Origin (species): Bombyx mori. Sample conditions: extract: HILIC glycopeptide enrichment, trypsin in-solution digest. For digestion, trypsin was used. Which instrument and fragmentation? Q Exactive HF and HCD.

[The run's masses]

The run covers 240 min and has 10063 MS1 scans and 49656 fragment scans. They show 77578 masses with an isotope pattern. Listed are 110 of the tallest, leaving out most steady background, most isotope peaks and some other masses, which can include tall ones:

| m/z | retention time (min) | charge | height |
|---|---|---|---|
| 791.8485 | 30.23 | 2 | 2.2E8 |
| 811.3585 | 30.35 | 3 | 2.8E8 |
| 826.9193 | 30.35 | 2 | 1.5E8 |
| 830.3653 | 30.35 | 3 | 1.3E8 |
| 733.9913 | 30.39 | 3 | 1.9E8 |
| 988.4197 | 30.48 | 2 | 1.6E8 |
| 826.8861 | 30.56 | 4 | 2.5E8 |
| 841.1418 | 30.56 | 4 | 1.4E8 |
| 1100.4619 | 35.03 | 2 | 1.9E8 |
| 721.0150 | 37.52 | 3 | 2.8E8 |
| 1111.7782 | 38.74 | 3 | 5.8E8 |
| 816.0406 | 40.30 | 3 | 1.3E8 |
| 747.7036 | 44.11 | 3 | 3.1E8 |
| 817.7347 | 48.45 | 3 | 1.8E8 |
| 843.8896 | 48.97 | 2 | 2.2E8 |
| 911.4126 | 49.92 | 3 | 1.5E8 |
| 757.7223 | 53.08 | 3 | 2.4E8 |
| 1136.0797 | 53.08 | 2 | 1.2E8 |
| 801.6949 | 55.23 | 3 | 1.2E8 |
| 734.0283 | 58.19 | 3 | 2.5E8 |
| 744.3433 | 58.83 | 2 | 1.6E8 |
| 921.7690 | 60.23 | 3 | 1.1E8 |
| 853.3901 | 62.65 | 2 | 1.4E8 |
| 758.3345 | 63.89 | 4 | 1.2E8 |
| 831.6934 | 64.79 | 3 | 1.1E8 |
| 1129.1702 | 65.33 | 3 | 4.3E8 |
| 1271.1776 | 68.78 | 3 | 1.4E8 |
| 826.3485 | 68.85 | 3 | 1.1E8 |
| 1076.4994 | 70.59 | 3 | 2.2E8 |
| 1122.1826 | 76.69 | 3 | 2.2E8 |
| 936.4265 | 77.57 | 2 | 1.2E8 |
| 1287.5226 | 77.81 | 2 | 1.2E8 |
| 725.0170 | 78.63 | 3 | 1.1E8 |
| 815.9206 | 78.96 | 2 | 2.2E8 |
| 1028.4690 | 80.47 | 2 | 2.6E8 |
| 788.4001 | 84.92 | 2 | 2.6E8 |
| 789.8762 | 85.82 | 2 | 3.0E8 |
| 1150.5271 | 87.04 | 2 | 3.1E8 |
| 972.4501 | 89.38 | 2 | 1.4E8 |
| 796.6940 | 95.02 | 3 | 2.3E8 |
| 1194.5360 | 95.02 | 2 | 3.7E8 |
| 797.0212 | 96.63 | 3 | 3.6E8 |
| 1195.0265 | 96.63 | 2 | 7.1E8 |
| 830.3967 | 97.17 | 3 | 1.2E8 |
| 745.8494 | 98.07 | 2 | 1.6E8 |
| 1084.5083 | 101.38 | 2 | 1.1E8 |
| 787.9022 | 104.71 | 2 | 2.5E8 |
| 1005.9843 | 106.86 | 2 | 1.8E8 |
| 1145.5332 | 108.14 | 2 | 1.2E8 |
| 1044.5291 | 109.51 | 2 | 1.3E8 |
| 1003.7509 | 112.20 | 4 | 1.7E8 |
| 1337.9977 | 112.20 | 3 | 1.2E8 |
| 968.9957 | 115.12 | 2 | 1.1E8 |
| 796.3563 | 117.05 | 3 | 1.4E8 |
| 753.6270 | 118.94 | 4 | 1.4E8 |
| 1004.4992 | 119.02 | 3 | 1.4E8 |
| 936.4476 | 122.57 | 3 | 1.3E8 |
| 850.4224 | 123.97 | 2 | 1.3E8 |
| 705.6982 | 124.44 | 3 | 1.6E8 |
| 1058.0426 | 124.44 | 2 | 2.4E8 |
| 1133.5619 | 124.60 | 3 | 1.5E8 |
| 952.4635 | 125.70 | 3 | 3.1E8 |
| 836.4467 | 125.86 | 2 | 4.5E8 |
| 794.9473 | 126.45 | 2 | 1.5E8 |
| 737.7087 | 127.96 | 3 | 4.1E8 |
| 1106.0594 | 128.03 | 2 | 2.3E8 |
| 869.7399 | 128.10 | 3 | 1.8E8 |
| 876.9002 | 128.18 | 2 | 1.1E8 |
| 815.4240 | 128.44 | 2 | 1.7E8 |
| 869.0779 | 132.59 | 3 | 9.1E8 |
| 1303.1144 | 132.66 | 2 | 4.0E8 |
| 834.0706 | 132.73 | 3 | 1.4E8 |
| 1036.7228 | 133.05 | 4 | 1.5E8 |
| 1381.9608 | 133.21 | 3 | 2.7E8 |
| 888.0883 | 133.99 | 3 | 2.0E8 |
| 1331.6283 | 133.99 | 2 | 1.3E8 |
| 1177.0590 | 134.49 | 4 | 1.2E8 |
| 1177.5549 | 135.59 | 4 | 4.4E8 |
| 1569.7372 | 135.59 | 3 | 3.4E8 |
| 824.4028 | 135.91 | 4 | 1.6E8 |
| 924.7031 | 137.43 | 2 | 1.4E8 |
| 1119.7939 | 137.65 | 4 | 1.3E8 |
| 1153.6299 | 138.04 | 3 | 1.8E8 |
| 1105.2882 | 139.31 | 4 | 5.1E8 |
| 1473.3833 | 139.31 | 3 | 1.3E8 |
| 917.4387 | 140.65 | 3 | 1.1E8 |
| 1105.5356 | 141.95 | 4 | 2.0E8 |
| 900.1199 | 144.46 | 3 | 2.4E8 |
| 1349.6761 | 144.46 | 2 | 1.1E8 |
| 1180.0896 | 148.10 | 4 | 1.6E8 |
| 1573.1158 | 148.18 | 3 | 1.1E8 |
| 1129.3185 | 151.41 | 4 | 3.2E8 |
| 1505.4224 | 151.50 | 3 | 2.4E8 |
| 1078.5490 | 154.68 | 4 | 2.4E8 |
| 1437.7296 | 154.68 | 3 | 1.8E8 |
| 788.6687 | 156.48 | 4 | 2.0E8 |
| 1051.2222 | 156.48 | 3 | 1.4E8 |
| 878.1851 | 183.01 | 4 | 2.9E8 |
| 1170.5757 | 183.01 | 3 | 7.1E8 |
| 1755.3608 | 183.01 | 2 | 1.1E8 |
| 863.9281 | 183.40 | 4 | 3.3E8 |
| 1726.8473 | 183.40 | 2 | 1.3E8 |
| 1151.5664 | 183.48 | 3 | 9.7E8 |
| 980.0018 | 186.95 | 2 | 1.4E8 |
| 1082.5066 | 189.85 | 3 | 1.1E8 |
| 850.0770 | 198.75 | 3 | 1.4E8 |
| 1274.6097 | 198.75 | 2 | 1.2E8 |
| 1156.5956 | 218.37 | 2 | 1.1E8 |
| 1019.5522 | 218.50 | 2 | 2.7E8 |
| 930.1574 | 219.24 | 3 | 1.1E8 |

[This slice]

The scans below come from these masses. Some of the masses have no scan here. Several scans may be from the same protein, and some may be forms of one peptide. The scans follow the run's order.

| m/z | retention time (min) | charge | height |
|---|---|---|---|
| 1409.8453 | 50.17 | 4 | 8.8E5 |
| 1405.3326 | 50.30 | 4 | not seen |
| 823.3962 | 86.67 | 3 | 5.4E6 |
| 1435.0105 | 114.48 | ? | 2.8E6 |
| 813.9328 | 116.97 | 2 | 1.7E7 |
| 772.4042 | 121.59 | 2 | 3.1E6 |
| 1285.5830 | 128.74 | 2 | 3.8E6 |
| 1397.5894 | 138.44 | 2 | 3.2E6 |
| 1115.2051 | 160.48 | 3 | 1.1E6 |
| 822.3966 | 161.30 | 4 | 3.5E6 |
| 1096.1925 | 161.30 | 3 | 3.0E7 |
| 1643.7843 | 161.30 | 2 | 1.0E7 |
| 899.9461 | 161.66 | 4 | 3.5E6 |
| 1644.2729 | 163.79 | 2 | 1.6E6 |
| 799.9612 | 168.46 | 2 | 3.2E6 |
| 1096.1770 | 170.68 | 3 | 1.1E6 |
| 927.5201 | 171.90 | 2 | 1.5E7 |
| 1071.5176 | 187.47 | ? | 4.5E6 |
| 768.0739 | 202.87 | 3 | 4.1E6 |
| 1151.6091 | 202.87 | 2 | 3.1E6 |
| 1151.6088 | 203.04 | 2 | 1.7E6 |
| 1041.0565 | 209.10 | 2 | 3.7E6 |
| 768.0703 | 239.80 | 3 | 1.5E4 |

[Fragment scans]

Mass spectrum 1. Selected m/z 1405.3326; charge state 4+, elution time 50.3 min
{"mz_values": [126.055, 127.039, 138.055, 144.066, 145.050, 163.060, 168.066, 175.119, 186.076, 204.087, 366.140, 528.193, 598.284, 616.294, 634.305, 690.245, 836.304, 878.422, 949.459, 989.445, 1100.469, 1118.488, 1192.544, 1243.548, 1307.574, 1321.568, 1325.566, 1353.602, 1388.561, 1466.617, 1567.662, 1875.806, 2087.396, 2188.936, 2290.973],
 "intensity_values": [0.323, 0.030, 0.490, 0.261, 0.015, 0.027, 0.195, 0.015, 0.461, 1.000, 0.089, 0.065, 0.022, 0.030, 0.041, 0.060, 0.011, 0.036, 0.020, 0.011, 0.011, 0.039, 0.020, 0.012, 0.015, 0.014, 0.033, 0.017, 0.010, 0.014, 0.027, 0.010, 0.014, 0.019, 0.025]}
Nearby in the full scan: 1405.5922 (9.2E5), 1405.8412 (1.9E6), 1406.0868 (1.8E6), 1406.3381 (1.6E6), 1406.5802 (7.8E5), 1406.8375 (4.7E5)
Proposed sequence: no confident match

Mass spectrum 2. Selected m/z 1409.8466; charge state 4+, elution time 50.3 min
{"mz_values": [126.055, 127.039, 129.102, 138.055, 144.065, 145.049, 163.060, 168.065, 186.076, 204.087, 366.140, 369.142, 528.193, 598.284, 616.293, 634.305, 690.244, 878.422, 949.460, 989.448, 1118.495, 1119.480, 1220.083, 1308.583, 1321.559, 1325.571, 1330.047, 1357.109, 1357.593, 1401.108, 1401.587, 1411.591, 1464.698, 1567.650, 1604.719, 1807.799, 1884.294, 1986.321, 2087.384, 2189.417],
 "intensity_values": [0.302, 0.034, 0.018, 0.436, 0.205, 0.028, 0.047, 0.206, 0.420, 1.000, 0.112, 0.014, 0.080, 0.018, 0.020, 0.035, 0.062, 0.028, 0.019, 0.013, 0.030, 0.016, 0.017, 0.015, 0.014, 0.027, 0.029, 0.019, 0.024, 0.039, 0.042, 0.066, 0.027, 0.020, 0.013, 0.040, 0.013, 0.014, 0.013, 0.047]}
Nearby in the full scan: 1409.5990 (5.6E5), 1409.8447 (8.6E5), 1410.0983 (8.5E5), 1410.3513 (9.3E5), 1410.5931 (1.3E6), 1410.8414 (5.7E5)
Proposed sequence: unassigned

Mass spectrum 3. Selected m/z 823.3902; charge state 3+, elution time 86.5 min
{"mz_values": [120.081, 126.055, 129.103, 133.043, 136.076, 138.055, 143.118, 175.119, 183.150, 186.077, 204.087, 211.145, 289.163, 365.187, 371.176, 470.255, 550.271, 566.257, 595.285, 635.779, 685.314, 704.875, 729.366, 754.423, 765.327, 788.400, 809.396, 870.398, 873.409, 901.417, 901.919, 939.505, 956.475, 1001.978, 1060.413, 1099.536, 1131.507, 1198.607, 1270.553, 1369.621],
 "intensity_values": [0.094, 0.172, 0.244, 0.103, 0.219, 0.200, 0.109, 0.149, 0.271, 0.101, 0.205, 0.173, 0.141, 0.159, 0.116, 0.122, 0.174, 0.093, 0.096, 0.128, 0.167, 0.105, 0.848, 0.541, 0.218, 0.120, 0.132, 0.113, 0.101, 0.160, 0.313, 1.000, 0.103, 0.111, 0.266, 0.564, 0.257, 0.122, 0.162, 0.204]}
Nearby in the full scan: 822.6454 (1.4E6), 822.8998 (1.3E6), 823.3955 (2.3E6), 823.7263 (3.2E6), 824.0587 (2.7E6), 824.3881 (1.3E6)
Proposed sequence: GRDPC(cam)TGDGGSPLVC(cam)PIPNQTNR, 90%
Protein: Phenoloxidase-activating factor 2 (A0A8R2M6P2)
What each peak is:
* 939.505 = y8
* 729.366 = y6
* 1099.536 = y9
* 183.150 = PL-CO internal
* 1060.413 = b11
* 765.327 = b15(2+)
* 1369.621 = b14
* 550.271 = y9(2+)
* 211.145 = PL internal
* 685.314 = b14(2+)
* 1270.553 = b13
* 365.187 = y6(2+)
* 175.119 = y1
* 289.163 = y2
* 635.779 = b13(2+)
* 470.255 = y8(2+)
* 1198.607 = y10
* 371.176 = C(cam)PI internal
* 870.398 = b17(2+)
* 704.875 = y12(2+)
* 133.043 = imm(C(cam))

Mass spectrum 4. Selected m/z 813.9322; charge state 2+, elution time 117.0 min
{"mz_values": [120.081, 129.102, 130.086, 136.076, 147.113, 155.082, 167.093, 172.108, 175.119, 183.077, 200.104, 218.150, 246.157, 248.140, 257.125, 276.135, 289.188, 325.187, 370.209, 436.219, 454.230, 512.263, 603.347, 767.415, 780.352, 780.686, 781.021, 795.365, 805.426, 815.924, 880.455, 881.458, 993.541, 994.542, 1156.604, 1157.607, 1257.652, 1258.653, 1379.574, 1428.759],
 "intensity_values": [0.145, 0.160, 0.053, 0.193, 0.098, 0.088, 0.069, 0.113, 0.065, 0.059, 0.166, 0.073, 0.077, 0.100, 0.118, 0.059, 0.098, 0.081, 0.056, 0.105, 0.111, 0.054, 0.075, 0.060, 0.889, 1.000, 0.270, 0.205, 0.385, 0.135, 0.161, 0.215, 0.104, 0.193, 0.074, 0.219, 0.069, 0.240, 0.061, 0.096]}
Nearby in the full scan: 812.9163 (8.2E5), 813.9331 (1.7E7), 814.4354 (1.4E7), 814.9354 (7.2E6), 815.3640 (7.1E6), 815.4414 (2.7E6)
Proposed sequence: QAGLTYINYSNIAAK, 99%
Protein: Protein stunted-like (A0A8R2R742)
What each peak is:
* 136.076 = imm(Y)
* 200.104 = b2
* 880.455 = y8
* 129.102 = y1-H2O
* 257.125 = b3
* 172.108 = a2
* 454.230 = b5-NH3
* 993.541 = y9
* 289.188 = y3
* 147.113 = y1
* 603.347 = y6
* 1156.604 = y10
* 218.150 = y2
* 1257.652 = y11
* 183.077 = b2-NH3
* 370.209 = b4
* 130.086 = y1-NH3

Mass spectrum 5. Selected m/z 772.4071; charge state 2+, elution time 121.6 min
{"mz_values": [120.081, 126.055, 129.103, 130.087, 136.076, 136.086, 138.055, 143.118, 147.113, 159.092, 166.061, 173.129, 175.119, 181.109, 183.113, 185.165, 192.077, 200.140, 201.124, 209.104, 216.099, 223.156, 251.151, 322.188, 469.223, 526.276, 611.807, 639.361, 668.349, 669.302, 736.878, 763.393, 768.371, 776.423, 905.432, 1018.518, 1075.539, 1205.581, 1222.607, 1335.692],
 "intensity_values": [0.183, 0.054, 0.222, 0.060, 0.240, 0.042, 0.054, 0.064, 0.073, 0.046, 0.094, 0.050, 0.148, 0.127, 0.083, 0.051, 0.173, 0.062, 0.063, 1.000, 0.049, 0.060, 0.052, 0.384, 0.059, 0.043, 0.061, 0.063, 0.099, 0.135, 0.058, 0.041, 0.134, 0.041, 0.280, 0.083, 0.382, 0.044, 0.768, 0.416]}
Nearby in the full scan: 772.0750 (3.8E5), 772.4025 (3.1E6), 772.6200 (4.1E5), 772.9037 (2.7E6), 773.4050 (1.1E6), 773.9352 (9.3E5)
Proposed sequence: AHIFGLHVAEYMR, 99%
Protein: Large ribosomal subunit protein uL18 (RpL5, O76190)
What each peak is:
* 209.104 = b2
* 1222.607 = y10
* 1335.692 = y11
* 322.188 = b3
* 1075.539 = y9
* 905.432 = y7
* 136.076 = imm(Y)
* 120.081 = imm(F)
* 175.119 = y1
* 669.302 = y5
* 768.371 = y6
* 181.109 = a2
* 668.349 = y11(2+)
* 1018.518 = y8
* 639.361 = b6
* 611.807 = y10(2+)
* 223.156 = HI-CO internal
* 469.223 = y3
* 736.878 = y12(2+)
* 251.151 = HI internal
* 1205.581 = y10-NH3
* 526.276 = b5
* 776.423 = b7
* 763.393 = p-H2O(2+)

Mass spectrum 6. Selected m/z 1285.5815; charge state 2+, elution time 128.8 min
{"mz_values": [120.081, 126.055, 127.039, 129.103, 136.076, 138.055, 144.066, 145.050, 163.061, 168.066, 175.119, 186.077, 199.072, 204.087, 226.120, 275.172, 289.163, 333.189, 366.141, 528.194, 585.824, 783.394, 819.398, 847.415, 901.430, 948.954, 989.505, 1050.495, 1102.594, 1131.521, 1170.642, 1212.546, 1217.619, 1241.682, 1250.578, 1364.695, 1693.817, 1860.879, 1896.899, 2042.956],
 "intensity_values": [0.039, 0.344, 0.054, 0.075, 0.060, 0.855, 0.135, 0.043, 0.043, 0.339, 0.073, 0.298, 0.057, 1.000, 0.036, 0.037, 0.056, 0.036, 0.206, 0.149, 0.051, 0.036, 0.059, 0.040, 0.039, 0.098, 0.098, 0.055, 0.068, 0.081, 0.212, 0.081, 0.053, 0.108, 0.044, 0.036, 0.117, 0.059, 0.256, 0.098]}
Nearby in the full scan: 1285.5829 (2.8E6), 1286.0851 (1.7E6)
Proposed sequence: NNTFDLGINSLTDNR with an N-glycan of about 876 Da, composition not settled, 90%
Protein: Phenoloxidase-activating factor 2 (A0A8R2M6P2)
What each peak is:
* 204.087 = ox HexNAc
* 138.055 = ox HexNAc fragment
* 168.066 = ox HexNAc-2H2O
* 186.077 = ox HexNAc-H2O
* 1896.899 = Y1
* 366.141 = ox HexHexNAc
* 528.194 = ox Hex2HexNAc
* 144.066 = ox HexNAc fragment
* 1693.817 = Y0
* 989.505 = y9
* 2042.956 = Y1+Fuc
* 948.954 = Y1(2+)
* 1212.546 = Y4(2+)
* 1131.521 = Y3(2+)
* 175.119 = y1
* 1102.594 = y10
* 819.398 = y7
* 289.163 = y2
* 1050.495 = Y2(2+)
* 1217.619 = y11
* 847.415 = Y0(2+)
* 120.081 = imm(F)
* 1364.695 = y12

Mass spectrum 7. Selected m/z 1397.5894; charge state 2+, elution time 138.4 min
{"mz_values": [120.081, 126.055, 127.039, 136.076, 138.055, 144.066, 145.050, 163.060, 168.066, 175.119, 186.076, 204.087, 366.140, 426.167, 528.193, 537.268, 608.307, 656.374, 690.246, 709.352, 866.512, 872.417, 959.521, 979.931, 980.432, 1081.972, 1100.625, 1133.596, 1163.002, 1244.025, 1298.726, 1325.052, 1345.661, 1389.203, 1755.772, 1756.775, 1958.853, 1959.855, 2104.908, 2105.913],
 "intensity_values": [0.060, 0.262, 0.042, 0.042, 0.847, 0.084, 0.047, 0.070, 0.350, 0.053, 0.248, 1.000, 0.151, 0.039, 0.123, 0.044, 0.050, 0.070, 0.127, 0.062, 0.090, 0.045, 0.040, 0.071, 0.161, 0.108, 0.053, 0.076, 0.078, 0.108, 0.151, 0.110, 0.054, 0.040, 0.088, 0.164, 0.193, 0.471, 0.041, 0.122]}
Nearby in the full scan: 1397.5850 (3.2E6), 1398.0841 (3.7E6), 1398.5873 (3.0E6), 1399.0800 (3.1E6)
Proposed sequence: YDFLC(cam)ANYTAFDQK carrying about 1038 Da of N-glycan of unsettled composition, 90%
Protein: Chitin-binding type-2 domain-containing protein (101740962, A0A8R2G923)
What each peak is:
* 204.087 = ox HexNAc
* 138.055 = ox HexNAc fragment
* 168.066 = ox HexNAc-2H2O
* 186.076 = ox HexNAc-H2O
* 1958.853 = Y1
* 1756.775 = Y0 iso1
* 980.432 = Y1(2+) iso1
* 366.140 = ox HexHexNAc
* 528.193 = ox Hex2HexNAc
* 1755.772 = Y0
* 144.066 = ox HexNAc fragment
* 979.931 = Y1(2+)
* 709.352 = y6
* 120.081 = imm(F)
* 608.307 = y5
* 872.417 = y7
* 537.268 = y4
* 136.076 = imm(Y)
* 2104.908 = Y1+Fuc
* 426.167 = b3

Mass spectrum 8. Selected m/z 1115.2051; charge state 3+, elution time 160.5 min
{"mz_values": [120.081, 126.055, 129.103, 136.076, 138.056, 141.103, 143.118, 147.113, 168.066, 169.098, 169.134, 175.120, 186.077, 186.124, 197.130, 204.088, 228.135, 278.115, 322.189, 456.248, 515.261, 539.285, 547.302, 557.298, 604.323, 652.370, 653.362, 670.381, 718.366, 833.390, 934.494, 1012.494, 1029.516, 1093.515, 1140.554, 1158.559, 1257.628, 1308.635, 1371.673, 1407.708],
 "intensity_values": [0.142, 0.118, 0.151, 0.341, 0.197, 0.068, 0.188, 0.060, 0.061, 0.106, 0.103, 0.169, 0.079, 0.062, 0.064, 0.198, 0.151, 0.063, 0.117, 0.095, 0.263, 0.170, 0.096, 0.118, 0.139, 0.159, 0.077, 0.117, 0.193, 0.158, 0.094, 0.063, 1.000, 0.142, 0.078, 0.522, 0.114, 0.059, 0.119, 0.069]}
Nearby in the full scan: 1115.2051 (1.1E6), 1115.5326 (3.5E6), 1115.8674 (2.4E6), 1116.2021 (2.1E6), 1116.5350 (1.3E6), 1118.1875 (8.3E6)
Proposed sequence: (cam)-LGLDTLYTGTTDVTGDEYNVEPVDNGPGAFR, 65%
Protein: Large ribosomal subunit protein uL18 (RpL5, O76190), if the peptide is right
What each peak is:
* 1029.516 = y10
* 1158.559 = y11
* 136.076 = imm(Y)
* 515.261 = y10(2+)
* 718.366 = y7
* 143.118 = a1
* 539.285 = b5-H2O
* 175.120 = y1
* 652.370 = b6-H2O
* 833.390 = y8
* 228.135 = b2
* 120.081 = imm(F)
* 604.323 = y6
* 1371.673 = y13
* 557.298 = b5
* 322.189 = y2
* 670.381 = b6
* 1257.628 = y12
* 169.134 = PV-CO internal
* 547.302 = y5
* 456.248 = b4
* 934.494 = b8
* 1140.554 = y11-H2O
* 1407.708 = b13
* 197.130 = PV internal
* 1012.494 = y10-NH3
* 278.115 = YN internal
* 1308.635 = b12

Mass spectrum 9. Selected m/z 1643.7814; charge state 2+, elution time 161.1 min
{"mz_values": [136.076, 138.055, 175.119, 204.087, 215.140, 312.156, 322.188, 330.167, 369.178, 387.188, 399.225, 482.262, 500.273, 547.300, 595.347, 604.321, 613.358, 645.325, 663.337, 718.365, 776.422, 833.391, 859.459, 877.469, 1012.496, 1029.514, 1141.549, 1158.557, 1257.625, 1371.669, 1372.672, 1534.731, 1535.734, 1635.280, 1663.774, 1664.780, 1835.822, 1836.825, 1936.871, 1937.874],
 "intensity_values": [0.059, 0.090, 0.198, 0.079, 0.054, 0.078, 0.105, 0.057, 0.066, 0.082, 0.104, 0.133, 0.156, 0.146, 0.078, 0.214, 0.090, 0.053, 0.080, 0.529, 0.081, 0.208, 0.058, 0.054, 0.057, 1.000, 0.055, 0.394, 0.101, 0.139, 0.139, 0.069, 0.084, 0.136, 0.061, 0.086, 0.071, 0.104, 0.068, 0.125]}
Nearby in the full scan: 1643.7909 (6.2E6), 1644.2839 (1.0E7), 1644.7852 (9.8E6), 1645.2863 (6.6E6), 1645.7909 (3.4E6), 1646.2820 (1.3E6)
Proposed sequence: LGLDTLYTGTTDVTGDEYNVEPVDNGPGAFR, 99%
Protein: Large ribosomal subunit protein uL18 (RpL5, O76190)
What each peak is:
* 1029.514 = y10
* 718.365 = y7
* 1158.557 = y11
* 604.321 = y6
* 833.391 = y8
* 175.119 = y1
* 500.273 = b5
* 547.300 = y5
* 1372.672 = y13 iso1
* 1371.669 = y13
* 482.262 = b5-H2O
* 1937.874 = y18 iso1
* 322.188 = y2
* 1836.825 = y17 iso1
* 399.225 = b4
* 1257.625 = y12
* 613.358 = b6
* 1664.780 = y15 iso1
* 1535.734 = y14 iso1
* 387.188 = GLDT internal
* 776.422 = b7
* 312.156 = PVD internal
* 595.347 = b6-H2O
* 1835.822 = y17
* 1534.731 = y14
* 1936.871 = y18
* 1663.774 = y15
* 136.076 = imm(Y)
* 859.459 = b8-H2O
* 330.167 = LDT internal
* 1012.496 = y10-NH3
* 215.140 = TL internal
* 877.469 = b8

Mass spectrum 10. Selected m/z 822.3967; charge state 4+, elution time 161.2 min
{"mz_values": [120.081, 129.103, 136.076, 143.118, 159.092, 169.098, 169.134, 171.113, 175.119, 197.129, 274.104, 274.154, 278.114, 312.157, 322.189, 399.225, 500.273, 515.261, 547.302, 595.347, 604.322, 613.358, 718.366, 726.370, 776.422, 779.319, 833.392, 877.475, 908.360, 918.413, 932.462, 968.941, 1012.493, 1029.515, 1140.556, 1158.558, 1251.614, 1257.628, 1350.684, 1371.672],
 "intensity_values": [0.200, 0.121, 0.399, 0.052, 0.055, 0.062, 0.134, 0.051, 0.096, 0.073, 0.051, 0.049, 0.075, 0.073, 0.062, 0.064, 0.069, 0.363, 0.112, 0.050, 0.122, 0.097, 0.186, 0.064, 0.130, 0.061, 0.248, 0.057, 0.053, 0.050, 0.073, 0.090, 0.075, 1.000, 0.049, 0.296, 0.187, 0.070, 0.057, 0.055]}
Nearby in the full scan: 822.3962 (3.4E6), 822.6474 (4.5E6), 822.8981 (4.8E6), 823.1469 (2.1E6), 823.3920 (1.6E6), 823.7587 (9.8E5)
Same neutral mass as scan 9, in a different charge state and at about the same time. Recurring here: that scan's y5, y6, y7, y8, y10, y11, y12 and y13.
Proposed sequence: LGLDTLYTGTTDVTGDEYNVEPVDNGPGAFR, 99%
Protein: Large ribosomal subunit protein uL18 (RpL5, O76190)
What each peak is:
* 1029.515 = y10
* 136.076 = imm(Y)
* 515.261 = y10(2+)
* 1158.558 = y11
* 833.392 = y8
* 120.081 = imm(F)
* 1251.614 = b12
* 718.366 = y7
* 169.134 = PV-CO internal
* 776.422 = b7
* 604.322 = y6
* 547.302 = y5
* 613.358 = b6
* 175.119 = y1
* 968.941 = y18(2+)
* 1012.493 = y10-NH3
* 278.114 = YN internal
* 197.129 = PV internal
* 312.157 = PVD internal
* 932.462 = y9
* 1257.628 = y12
* 500.273 = b5
* 399.225 = b4
* 322.189 = y2
* 1350.684 = b13
* 877.475 = b8
* 1371.672 = y13
* 143.118 = a2
* 171.113 = b2
* 274.104 = TGD internal
* 918.413 = y17(2+)
* 595.347 = b6-H2O
* 274.154 = y5(2+)
* 1140.556 = y11-H2O

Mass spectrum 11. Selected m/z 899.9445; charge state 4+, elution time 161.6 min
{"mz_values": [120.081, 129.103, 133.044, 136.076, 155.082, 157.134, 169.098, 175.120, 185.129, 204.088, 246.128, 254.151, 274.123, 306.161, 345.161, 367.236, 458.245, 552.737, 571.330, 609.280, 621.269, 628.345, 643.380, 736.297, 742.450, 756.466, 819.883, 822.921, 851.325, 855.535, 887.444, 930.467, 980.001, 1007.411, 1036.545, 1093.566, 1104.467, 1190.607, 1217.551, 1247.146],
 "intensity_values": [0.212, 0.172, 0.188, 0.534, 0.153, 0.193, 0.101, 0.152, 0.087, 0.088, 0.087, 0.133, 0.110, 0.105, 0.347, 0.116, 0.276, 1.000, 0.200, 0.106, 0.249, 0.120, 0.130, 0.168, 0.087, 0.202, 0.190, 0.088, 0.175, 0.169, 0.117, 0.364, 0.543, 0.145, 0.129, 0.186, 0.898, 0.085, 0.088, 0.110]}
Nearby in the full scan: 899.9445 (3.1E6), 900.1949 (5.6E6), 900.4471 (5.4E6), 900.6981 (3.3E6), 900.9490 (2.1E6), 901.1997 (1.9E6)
Proposed sequence: unidentified

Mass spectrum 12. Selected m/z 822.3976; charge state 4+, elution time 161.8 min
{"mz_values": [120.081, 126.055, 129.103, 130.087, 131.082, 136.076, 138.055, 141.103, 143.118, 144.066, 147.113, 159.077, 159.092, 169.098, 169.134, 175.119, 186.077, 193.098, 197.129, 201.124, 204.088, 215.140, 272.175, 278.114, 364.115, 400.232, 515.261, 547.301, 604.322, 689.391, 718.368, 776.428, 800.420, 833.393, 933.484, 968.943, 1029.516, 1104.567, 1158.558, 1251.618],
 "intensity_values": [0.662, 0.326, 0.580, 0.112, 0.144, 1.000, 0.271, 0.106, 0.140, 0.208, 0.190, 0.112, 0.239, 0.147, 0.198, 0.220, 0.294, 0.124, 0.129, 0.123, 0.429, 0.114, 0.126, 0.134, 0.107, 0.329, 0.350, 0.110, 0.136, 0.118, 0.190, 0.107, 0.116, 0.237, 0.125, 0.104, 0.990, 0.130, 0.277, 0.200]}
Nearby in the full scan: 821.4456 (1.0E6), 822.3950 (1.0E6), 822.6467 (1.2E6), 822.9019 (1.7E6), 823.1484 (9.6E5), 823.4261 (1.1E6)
Same precursor as scan 10. Shared peaks include scan 10's y5, y6, y7, y8, y10, y10(2+), y11 and y18(2+).
Proposed sequence: LGLDTLYTGTTDVTGDEYNVEPVDNGPGAFR, 90%
Protein: Large ribosomal subunit protein uL18 (RpL5, O76190)
What each peak is:
* 136.076 = imm(Y)
* 1029.516 = y10
* 120.081 = imm(F)
* 515.261 = y10(2+)
* 1158.558 = y11
* 833.393 = y8
* 175.119 = y1
* 1251.618 = b12
* 169.134 = PV-CO internal
* 718.368 = y7
* 131.082 = TG-CO internal
* 143.118 = a2
* 604.322 = y6
* 278.114 = YN internal
* 197.129 = PV internal
* 201.124 = VT internal
* 215.140 = TL internal
* 159.077 = TG internal
* 547.301 = y5
* 776.428 = b7
* 968.943 = y18(2+)

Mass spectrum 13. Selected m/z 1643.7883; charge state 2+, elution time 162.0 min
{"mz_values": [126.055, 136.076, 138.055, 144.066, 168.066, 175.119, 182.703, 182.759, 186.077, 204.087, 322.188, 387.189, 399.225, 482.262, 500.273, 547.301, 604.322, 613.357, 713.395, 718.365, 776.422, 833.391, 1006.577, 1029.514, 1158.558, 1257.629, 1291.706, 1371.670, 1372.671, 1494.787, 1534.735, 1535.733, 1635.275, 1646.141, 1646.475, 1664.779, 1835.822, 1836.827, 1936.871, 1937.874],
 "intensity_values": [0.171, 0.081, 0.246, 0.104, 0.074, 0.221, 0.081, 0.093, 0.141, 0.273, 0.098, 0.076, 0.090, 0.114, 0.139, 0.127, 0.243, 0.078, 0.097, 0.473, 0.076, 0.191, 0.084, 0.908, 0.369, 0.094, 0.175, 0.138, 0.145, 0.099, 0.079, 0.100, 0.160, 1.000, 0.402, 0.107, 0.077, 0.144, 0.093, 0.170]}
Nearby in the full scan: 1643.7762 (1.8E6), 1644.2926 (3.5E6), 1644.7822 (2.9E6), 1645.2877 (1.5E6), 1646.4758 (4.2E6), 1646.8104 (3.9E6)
The same neutral mass as scan 12, in a different charge state and at about the same time. Recurring here: scan 12's b7, y1, y5, y6, y7, y8, y10 and y11.
Proposed sequence: LGLDTLYTGTTDVTGDEYNVEPVDNGPGAFR, 99%
Protein: Large ribosomal subunit protein uL18 (RpL5, O76190)
What each peak is:
* 1029.514 = y10
* 718.365 = y7
* 1158.558 = y11
* 604.322 = y6
* 175.119 = y1
* 833.391 = y8
* 1937.874 = y18 iso1
* 1635.275 = p-NH3(2+)
* 1372.671 = y13 iso1
* 1836.827 = y17 iso1
* 500.273 = b5
* 1371.670 = y13
* 547.301 = y5
* 482.262 = b5-H2O
* 1535.733 = y14 iso1
* 322.188 = y2
* 1257.629 = y12
* 1936.871 = y18
* 399.225 = b4
* 136.076 = imm(Y)
* 1534.735 = y14
* 613.357 = b6
* 1835.822 = y17
* 776.422 = b7
* 387.189 = GLDT internal

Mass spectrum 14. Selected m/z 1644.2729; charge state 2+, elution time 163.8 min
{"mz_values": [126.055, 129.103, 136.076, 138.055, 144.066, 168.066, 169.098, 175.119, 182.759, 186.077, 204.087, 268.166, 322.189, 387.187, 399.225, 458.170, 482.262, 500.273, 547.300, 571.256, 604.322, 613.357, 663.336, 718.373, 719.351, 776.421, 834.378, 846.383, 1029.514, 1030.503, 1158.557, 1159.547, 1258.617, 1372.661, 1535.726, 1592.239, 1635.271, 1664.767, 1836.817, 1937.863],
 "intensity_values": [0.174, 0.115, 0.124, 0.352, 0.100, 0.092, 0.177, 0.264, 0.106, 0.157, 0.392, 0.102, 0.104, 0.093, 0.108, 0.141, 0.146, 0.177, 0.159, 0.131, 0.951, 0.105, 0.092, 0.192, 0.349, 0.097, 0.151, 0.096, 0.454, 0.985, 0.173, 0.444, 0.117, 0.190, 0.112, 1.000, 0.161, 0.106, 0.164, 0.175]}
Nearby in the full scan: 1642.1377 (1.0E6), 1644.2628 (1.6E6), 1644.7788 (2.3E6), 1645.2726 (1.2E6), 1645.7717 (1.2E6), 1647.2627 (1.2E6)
Compared with scan 13, the neutral mass is about 0.97 Da heavier. The peaks in common include that scan's b4, b5, b6, b7, y1, y2, y5 and y6. Moved by the same mass: scan 13's y7 to 719.351, y8 to 834.378, y10 to 1030.503, y11 to 1159.547, y12 to 1258.617.
Proposed sequence: LGLDTLYTGTTDVTGDEYNVEPVDN(deam)GPGAFR, 98%
Protein: Large ribosomal subunit protein uL18 (RpL5, O76190)
What each peak is:
* 1030.503 = y10
* 604.322 = y6
* 1159.547 = y11
* 719.351 = y7
* 175.119 = y1
* 1372.661 = y13
* 500.273 = b5
* 1937.863 = y18
* 1836.817 = y17
* 1635.271 = p-H2O(2+)
* 547.300 = y5
* 834.378 = y8
* 482.262 = b5-H2O
* 136.076 = imm(Y)
* 1258.617 = y12
* 1535.726 = y14
* 399.225 = b4
* 1664.767 = y15
* 613.357 = b6
* 322.189 = y2
* 776.421 = b7
* 387.187 = GLDT internal

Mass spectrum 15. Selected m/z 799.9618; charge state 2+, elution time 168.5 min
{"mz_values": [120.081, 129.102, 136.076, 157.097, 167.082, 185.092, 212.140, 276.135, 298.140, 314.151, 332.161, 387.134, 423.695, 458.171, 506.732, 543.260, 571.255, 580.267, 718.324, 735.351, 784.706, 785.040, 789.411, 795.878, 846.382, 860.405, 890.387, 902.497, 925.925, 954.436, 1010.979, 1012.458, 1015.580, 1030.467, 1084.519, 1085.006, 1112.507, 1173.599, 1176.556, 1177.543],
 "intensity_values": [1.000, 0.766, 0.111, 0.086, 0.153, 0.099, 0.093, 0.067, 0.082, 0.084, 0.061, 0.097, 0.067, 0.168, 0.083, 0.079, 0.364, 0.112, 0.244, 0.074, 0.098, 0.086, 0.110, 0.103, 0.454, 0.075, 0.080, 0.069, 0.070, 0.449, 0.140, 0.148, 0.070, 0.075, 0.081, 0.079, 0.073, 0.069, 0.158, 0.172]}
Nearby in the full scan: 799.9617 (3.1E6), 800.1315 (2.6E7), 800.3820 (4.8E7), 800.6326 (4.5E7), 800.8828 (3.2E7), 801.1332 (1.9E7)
Proposed sequence: LIEEVLIGDESLIR, 60%
Protein: T-complex protein 1 subunit beta (Q2F6C2), if the peptide is right
What each peak is:
* 789.411 = y7
* 1015.580 = y9
* 902.497 = y8

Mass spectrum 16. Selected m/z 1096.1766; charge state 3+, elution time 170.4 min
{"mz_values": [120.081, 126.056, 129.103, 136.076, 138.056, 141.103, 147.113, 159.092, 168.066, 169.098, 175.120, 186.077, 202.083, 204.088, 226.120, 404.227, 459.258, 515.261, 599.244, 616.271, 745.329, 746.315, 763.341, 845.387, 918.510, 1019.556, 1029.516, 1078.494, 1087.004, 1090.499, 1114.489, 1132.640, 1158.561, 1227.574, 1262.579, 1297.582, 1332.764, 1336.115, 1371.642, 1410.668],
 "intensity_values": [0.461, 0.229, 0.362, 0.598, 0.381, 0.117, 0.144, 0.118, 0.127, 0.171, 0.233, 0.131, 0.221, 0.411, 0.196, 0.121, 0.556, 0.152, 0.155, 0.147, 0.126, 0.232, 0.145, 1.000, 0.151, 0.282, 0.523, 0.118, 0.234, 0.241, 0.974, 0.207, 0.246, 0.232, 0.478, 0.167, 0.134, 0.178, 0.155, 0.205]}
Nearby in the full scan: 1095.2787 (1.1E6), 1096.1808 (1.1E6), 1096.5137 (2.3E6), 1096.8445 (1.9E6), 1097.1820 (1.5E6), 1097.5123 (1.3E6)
Proposed sequence: SNTGGQAFPQC(cam)VFDHWQVLPGDPC(cam)EPQSK, 90%
Protein: Translation elongation factor 2 (tef2, Q1HPK6)
What each peak is:
* 845.387 = y7
* 1114.489 = y10
* 459.258 = y4
* 1262.579 = y21(2+)
* 120.081 = imm(F)
* 129.103 = y1-H2O
* 1090.499 = p-NH3(3+)
* 1087.004 = b19(2+)
* 1227.574 = y11
* 746.315 = b8-NH3
* 202.083 = b2
* 226.120 = PQ internal
* 1336.115 = y22(2+)
* 1371.642 = y23(2+)
* 599.244 = b7-NH3
* 616.271 = b7
* 763.341 = b8
* 147.113 = y1
* 745.329 = b8-H2O
* 159.092 = imm(W)
* 1078.494 = b19-NH3(2+)

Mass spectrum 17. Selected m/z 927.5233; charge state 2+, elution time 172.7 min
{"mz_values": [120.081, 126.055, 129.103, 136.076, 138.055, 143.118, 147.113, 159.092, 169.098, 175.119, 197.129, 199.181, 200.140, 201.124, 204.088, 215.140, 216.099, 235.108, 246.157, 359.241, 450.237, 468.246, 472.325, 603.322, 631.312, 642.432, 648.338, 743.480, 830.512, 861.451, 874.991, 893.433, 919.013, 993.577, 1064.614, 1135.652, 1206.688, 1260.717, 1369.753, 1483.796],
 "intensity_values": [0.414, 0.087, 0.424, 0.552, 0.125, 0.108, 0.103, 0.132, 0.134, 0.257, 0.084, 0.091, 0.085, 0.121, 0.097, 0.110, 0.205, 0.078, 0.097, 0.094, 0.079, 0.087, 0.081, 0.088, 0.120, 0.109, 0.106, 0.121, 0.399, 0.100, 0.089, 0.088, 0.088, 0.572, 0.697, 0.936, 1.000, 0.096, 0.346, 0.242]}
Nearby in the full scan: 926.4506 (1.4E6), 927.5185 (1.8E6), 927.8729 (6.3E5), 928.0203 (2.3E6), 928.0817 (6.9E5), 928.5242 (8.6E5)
Proposed sequence: VGLTNYAAAYSTGLLLAR, 99%
Protein: Large ribosomal subunit protein uL18 (RpL5, O76190)
What each peak is:
* 1206.688 = y12
* 1135.652 = y11
* 1064.614 = y10
* 993.577 = y9
* 136.076 = imm(Y)
* 129.103 = a2
* 830.512 = y8
* 1369.753 = y13
* 175.119 = y1
* 1483.796 = y14
* 216.099 = TN internal
* 743.480 = y7
* 631.312 = b6-NH3
* 215.140 = LT internal
* 642.432 = y6
* 648.338 = b6
* 861.451 = b9
* 246.157 = y2
* 359.241 = y3
* 468.246 = b5-NH3
* 197.129 = LT-H2O internal
* 472.325 = y4
* 235.108 = YA internal

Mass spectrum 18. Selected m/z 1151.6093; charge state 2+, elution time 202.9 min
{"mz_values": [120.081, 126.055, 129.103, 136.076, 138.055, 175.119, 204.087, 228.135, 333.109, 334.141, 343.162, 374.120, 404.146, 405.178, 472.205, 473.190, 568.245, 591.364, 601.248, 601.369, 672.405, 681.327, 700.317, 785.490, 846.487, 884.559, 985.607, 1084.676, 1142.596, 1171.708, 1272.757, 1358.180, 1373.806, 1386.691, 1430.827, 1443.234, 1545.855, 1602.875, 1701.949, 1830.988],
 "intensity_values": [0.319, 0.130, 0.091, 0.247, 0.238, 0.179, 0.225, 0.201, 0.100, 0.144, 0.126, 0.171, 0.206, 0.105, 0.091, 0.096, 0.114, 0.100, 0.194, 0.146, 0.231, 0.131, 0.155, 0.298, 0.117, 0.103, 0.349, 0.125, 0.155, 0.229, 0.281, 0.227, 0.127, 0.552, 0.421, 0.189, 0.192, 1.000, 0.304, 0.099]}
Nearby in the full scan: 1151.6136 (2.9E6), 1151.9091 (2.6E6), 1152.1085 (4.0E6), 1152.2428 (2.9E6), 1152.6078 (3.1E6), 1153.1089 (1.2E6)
Proposed sequence: VQDEEVGDGTTSVTVLAAELLR, 99%
Protein: T-complex protein 1 subunit beta (Q2F6C2)
What each peak is:
* 1602.875 = y16
* 1430.827 = y14
* 985.607 = y9
* 1701.949 = y17
* 785.490 = y7
* 1272.757 = y12
* 672.405 = y6
* 1171.708 = y11
* 228.135 = b2
* 601.248 = b5
* 1545.855 = y15
* 175.119 = y1
* 374.120 = DEE internal
* 1142.596 = p-H2O(2+)
* 700.317 = b6
* 601.369 = y5
* 1373.806 = y13
* 343.162 = b3
* 1084.676 = y10
* 884.559 = y8
* 1830.988 = y18
* 473.190 = DEEV internal
* 472.205 = b4
Probable co-eluting peptide: GEFAYIGPDGVTYAVTYVANEGGFQPSAPHIPK (3+), giving b3 334.141, b4 405.178, b5 568.245, y5 591.364, b6 681.327, y8 846.487

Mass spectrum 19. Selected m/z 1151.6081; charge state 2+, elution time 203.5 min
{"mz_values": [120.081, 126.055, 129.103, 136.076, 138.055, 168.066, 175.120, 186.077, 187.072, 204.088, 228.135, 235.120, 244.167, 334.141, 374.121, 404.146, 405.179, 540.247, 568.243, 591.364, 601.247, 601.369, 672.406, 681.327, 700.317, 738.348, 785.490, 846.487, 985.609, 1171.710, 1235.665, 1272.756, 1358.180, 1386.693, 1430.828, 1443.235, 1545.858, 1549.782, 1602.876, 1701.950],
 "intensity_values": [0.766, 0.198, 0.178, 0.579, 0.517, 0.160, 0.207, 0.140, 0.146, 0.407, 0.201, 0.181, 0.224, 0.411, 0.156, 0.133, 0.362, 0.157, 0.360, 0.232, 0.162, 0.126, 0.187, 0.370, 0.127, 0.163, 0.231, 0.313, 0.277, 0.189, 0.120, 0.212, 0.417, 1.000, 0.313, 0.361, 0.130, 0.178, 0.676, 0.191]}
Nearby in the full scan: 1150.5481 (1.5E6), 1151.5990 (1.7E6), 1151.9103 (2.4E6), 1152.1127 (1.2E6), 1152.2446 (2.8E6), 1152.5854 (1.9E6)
The same precursor as scan 18. Shared peaks include scan 18's y7, y9, y11, y12, y14, y15, y16 and y17.
Proposed sequence: VQDEEVGDGTTSVTVLAAELLR, 99%
Protein: T-complex protein 1 subunit beta (Q2F6C2)
What each peak is:
* 1602.876 = y16
* 1430.828 = y14
* 985.609 = y9
* 785.490 = y7
* 1272.756 = y12
* 175.120 = y1
* 228.135 = b2
* 1701.950 = y17
* 1171.710 = y11
* 672.406 = y6
* 601.247 = b5
* 374.121 = DEE internal
* 1545.858 = y15
* 700.317 = b6
* 601.369 = y5
Probable co-eluting peptide: GEFAYIGPDGVTYAVTYVANEGGFQPSAPHIPK (3+), giving b2 187.072, y2 244.167, b3 334.141, b4 405.179, b5 568.243, y5 591.364, b6 681.327, b7 738.348, y8 846.487, y12 1235.665, y15 1549.782

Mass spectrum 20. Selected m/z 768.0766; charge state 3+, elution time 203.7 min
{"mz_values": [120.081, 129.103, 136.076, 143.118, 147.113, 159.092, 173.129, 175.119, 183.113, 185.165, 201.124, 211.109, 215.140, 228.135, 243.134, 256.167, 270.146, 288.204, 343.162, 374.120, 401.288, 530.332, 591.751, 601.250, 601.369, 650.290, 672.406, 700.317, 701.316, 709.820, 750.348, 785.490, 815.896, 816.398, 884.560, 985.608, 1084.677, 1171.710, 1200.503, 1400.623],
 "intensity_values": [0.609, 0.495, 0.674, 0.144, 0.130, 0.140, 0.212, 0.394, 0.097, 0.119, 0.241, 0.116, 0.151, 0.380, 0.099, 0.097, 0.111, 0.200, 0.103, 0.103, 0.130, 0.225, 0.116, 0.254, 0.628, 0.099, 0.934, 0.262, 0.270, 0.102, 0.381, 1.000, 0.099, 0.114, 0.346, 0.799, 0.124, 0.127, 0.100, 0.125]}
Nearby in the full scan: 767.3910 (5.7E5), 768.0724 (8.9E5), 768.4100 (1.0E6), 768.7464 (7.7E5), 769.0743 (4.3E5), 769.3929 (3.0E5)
Same neutral mass as scan 18, in a different charge state. Shared peaks include that scan's y1, y5, y6, y7, y8, y9, y10 and y11.
Proposed sequence: VQDEEVGDGTTSVTVLAAELLR, 99%
Protein: T-complex protein 1 subunit beta (Q2F6C2)
What each peak is:
* 785.490 = y7
* 672.406 = y6
* 985.608 = y9
* 601.369 = y5
* 175.119 = y1
* 228.135 = b2
* 884.560 = y8
* 700.317 = b6
* 601.250 = b5
* 201.124 = VT internal
* 530.332 = y4
* 173.129 = VT-CO internal
* 288.204 = y2
* 215.140 = EL-CO internal
* 401.288 = y3
* 1171.710 = y11
* 1400.623 = b14-H2O
* 1084.677 = y10
* 211.109 = b2-NH3
* 374.120 = DEE internal
* 343.162 = b3
* 1200.503 = b12-H2O
* 243.134 = EL internal
* 183.113 = VT-H2O internal
* 256.167 = LAA internal

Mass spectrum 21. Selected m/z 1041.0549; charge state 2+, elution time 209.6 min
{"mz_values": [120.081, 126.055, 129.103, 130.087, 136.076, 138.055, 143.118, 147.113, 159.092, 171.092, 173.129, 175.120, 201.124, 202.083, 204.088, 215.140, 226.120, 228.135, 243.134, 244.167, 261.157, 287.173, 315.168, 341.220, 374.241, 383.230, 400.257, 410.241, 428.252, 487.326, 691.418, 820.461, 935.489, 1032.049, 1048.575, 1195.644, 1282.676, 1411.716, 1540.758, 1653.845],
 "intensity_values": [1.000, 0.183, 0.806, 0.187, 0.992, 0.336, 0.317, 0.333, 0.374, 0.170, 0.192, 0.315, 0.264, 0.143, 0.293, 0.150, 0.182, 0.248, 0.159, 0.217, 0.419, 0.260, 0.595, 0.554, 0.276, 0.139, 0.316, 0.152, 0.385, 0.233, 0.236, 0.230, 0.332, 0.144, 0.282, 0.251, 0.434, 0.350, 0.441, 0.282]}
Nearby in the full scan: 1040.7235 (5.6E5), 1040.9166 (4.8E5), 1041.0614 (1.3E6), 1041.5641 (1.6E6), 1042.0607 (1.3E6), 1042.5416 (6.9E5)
Proposed sequence: ISGGLLEESFLDEGFLLNK, 99%
Protein: T-complex protein 1 subunit beta (Q2F6C2)
What each peak is:
* 120.081 = imm(F)
* 129.103 = y1-H2O
* 315.168 = b4
* 341.220 = LLN internal
* 1540.758 = y13
* 1282.676 = y11
* 261.157 = y2
* 428.252 = b5
* 1411.716 = y12
* 147.113 = y1
* 935.489 = y8
* 400.257 = a5
* 1048.575 = y9
* 1653.845 = y14
* 374.241 = y3
* 201.124 = b2
* 287.173 = a4
* 1195.644 = y10
* 228.135 = LN internal
* 691.418 = y6
* 487.326 = y4
* 820.461 = y7
* 173.129 = a2
* 130.087 = y1-NH3
* 243.134 = LE internal
* 410.241 = b5-H2O
* 215.140 = LE-CO internal
* 1032.049 = p-H2O(2+)
* 202.083 = SGG internal

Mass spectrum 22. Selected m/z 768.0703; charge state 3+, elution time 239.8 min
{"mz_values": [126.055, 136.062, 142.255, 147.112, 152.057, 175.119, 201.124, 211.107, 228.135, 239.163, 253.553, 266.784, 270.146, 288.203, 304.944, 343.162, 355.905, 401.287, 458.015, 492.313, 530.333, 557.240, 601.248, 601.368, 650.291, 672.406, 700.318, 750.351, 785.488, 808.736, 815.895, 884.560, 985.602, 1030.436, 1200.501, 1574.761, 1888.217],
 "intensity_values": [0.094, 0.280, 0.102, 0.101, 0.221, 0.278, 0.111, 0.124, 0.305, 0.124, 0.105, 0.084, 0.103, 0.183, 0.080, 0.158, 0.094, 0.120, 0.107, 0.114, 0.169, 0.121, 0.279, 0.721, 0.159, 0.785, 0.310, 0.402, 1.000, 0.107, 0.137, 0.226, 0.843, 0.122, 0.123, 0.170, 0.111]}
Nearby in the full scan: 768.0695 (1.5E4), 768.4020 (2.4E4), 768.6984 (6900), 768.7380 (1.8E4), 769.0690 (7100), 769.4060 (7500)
The same neutral mass as scan 19, at another charge, but 36 min later. The peaks in common include that scan's b2, b5, b6, y1, y5, y6, y7 and y9.
Proposed sequence: VQDEEVGDGTTSVTVLAAELLR, 99%
Protein: T-complex protein 1 subunit beta (Q2F6C2)
What each peak is:
* 785.488 = y7
* 985.602 = y9
* 672.406 = y6
* 601.368 = y5
* 700.318 = b6
* 228.135 = b2
* 601.248 = b5
* 175.119 = y1
* 884.560 = y8
* 288.203 = y2
* 530.333 = y4
* 343.162 = b3
* 211.107 = b2-NH3
* 1200.501 = b12-H2O
* 1030.436 = b10
* 401.287 = y3
* 201.124 = VT internal

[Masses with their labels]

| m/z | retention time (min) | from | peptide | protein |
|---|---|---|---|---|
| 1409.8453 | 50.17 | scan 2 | unknown | - |
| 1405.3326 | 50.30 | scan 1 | unknown | - |
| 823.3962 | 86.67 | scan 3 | GRDPC(cam)TGDGGSPLVC(cam)PIPNQTNR | Phenoloxidase-activating factor 2 (A0A8R2M6P2) |
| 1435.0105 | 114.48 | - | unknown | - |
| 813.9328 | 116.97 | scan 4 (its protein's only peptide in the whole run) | QAGLTYINYSNIAAK | Protein stunted-like (A0A8R2R742) (rests on one peptide) |
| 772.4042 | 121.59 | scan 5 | AHIFGLHVAEYMR | RpL5 |
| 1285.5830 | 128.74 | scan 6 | NNTFDLGINSLTDNR with an N-glycan of about 876 Da, composition not settled | Phenoloxidase-activating factor 2 (A0A8R2M6P2) |
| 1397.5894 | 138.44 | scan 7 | YDFLC(cam)ANYTAFDQK plus an N-glycan near 1038 Da; its composition is open | Chitin-binding type-2 domain-containing protein (A0A8R2G923) |
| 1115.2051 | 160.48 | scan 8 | (cam)-LGLDTLYTGTTDVTGDEYNVEPVDNGPGAFR (uncertain) | RpL5, if the peptide is right |
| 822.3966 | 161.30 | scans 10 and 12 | LGLDTLYTGTTDVTGDEYNVEPVDNGPGAFR | RpL5 |
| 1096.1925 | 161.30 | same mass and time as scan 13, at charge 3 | LGLDTLYTGTTDVTGDEYNVEPVDNGPGAFR | RpL5 |
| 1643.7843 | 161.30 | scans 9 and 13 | LGLDTLYTGTTDVTGDEYNVEPVDNGPGAFR | RpL5 |
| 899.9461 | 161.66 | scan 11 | unknown | - |
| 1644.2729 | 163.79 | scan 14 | LGLDTLYTGTTDVTGDEYNVEPVDN(deam)GPGAFR | RpL5 |
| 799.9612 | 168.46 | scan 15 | LIEEVLIGDESLIR (uncertain) | T-complex protein 1 subunit beta (Q2F6C2), if the peptide is right |
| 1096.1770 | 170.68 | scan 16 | SNTGGQAFPQC(cam)VFDHWQVLPGDPC(cam)EPQSK | tef2 |
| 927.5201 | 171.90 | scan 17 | VGLTNYAAAYSTGLLLAR | RpL5 |
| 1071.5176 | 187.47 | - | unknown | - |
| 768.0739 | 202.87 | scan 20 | VQDEEVGDGTTSVTVLAAELLR | T-complex protein 1 subunit beta (Q2F6C2) |
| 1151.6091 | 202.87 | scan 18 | VQDEEVGDGTTSVTVLAAELLR | T-complex protein 1 subunit beta (Q2F6C2) |
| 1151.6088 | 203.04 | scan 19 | VQDEEVGDGTTSVTVLAAELLR | T-complex protein 1 subunit beta (Q2F6C2) |
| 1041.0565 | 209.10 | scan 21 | ISGGLLEESFLDEGFLLNK | T-complex protein 1 subunit beta (Q2F6C2) |
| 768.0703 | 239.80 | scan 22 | VQDEEVGDGTTSVTVLAAELLR | T-complex protein 1 subunit beta (Q2F6C2) |

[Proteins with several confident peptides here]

- Scans 3 and 6: 2 peptides of Phenoloxidase-activating factor 2 (A0A8R2M6P2). These scans cover residues 97-111 and 357-379 of its 429 residues.
- Scans 5, 9, 10, 12, 13, 14 and 17: 3 peptides of Large ribosomal subunit protein uL18 (RpL5, O76190). These scans cover residues 90-107, 113-143 and 197-209 of its 299 residues. Scan 8 may belong here too.
- Scans 18, 19, 20, 21 and 22: 2 peptides of T-complex protein 1 subunit beta (Q2F6C2). These scans cover residues 89-110 and 205-223 of its 536 residues. Scan 15 may belong here too.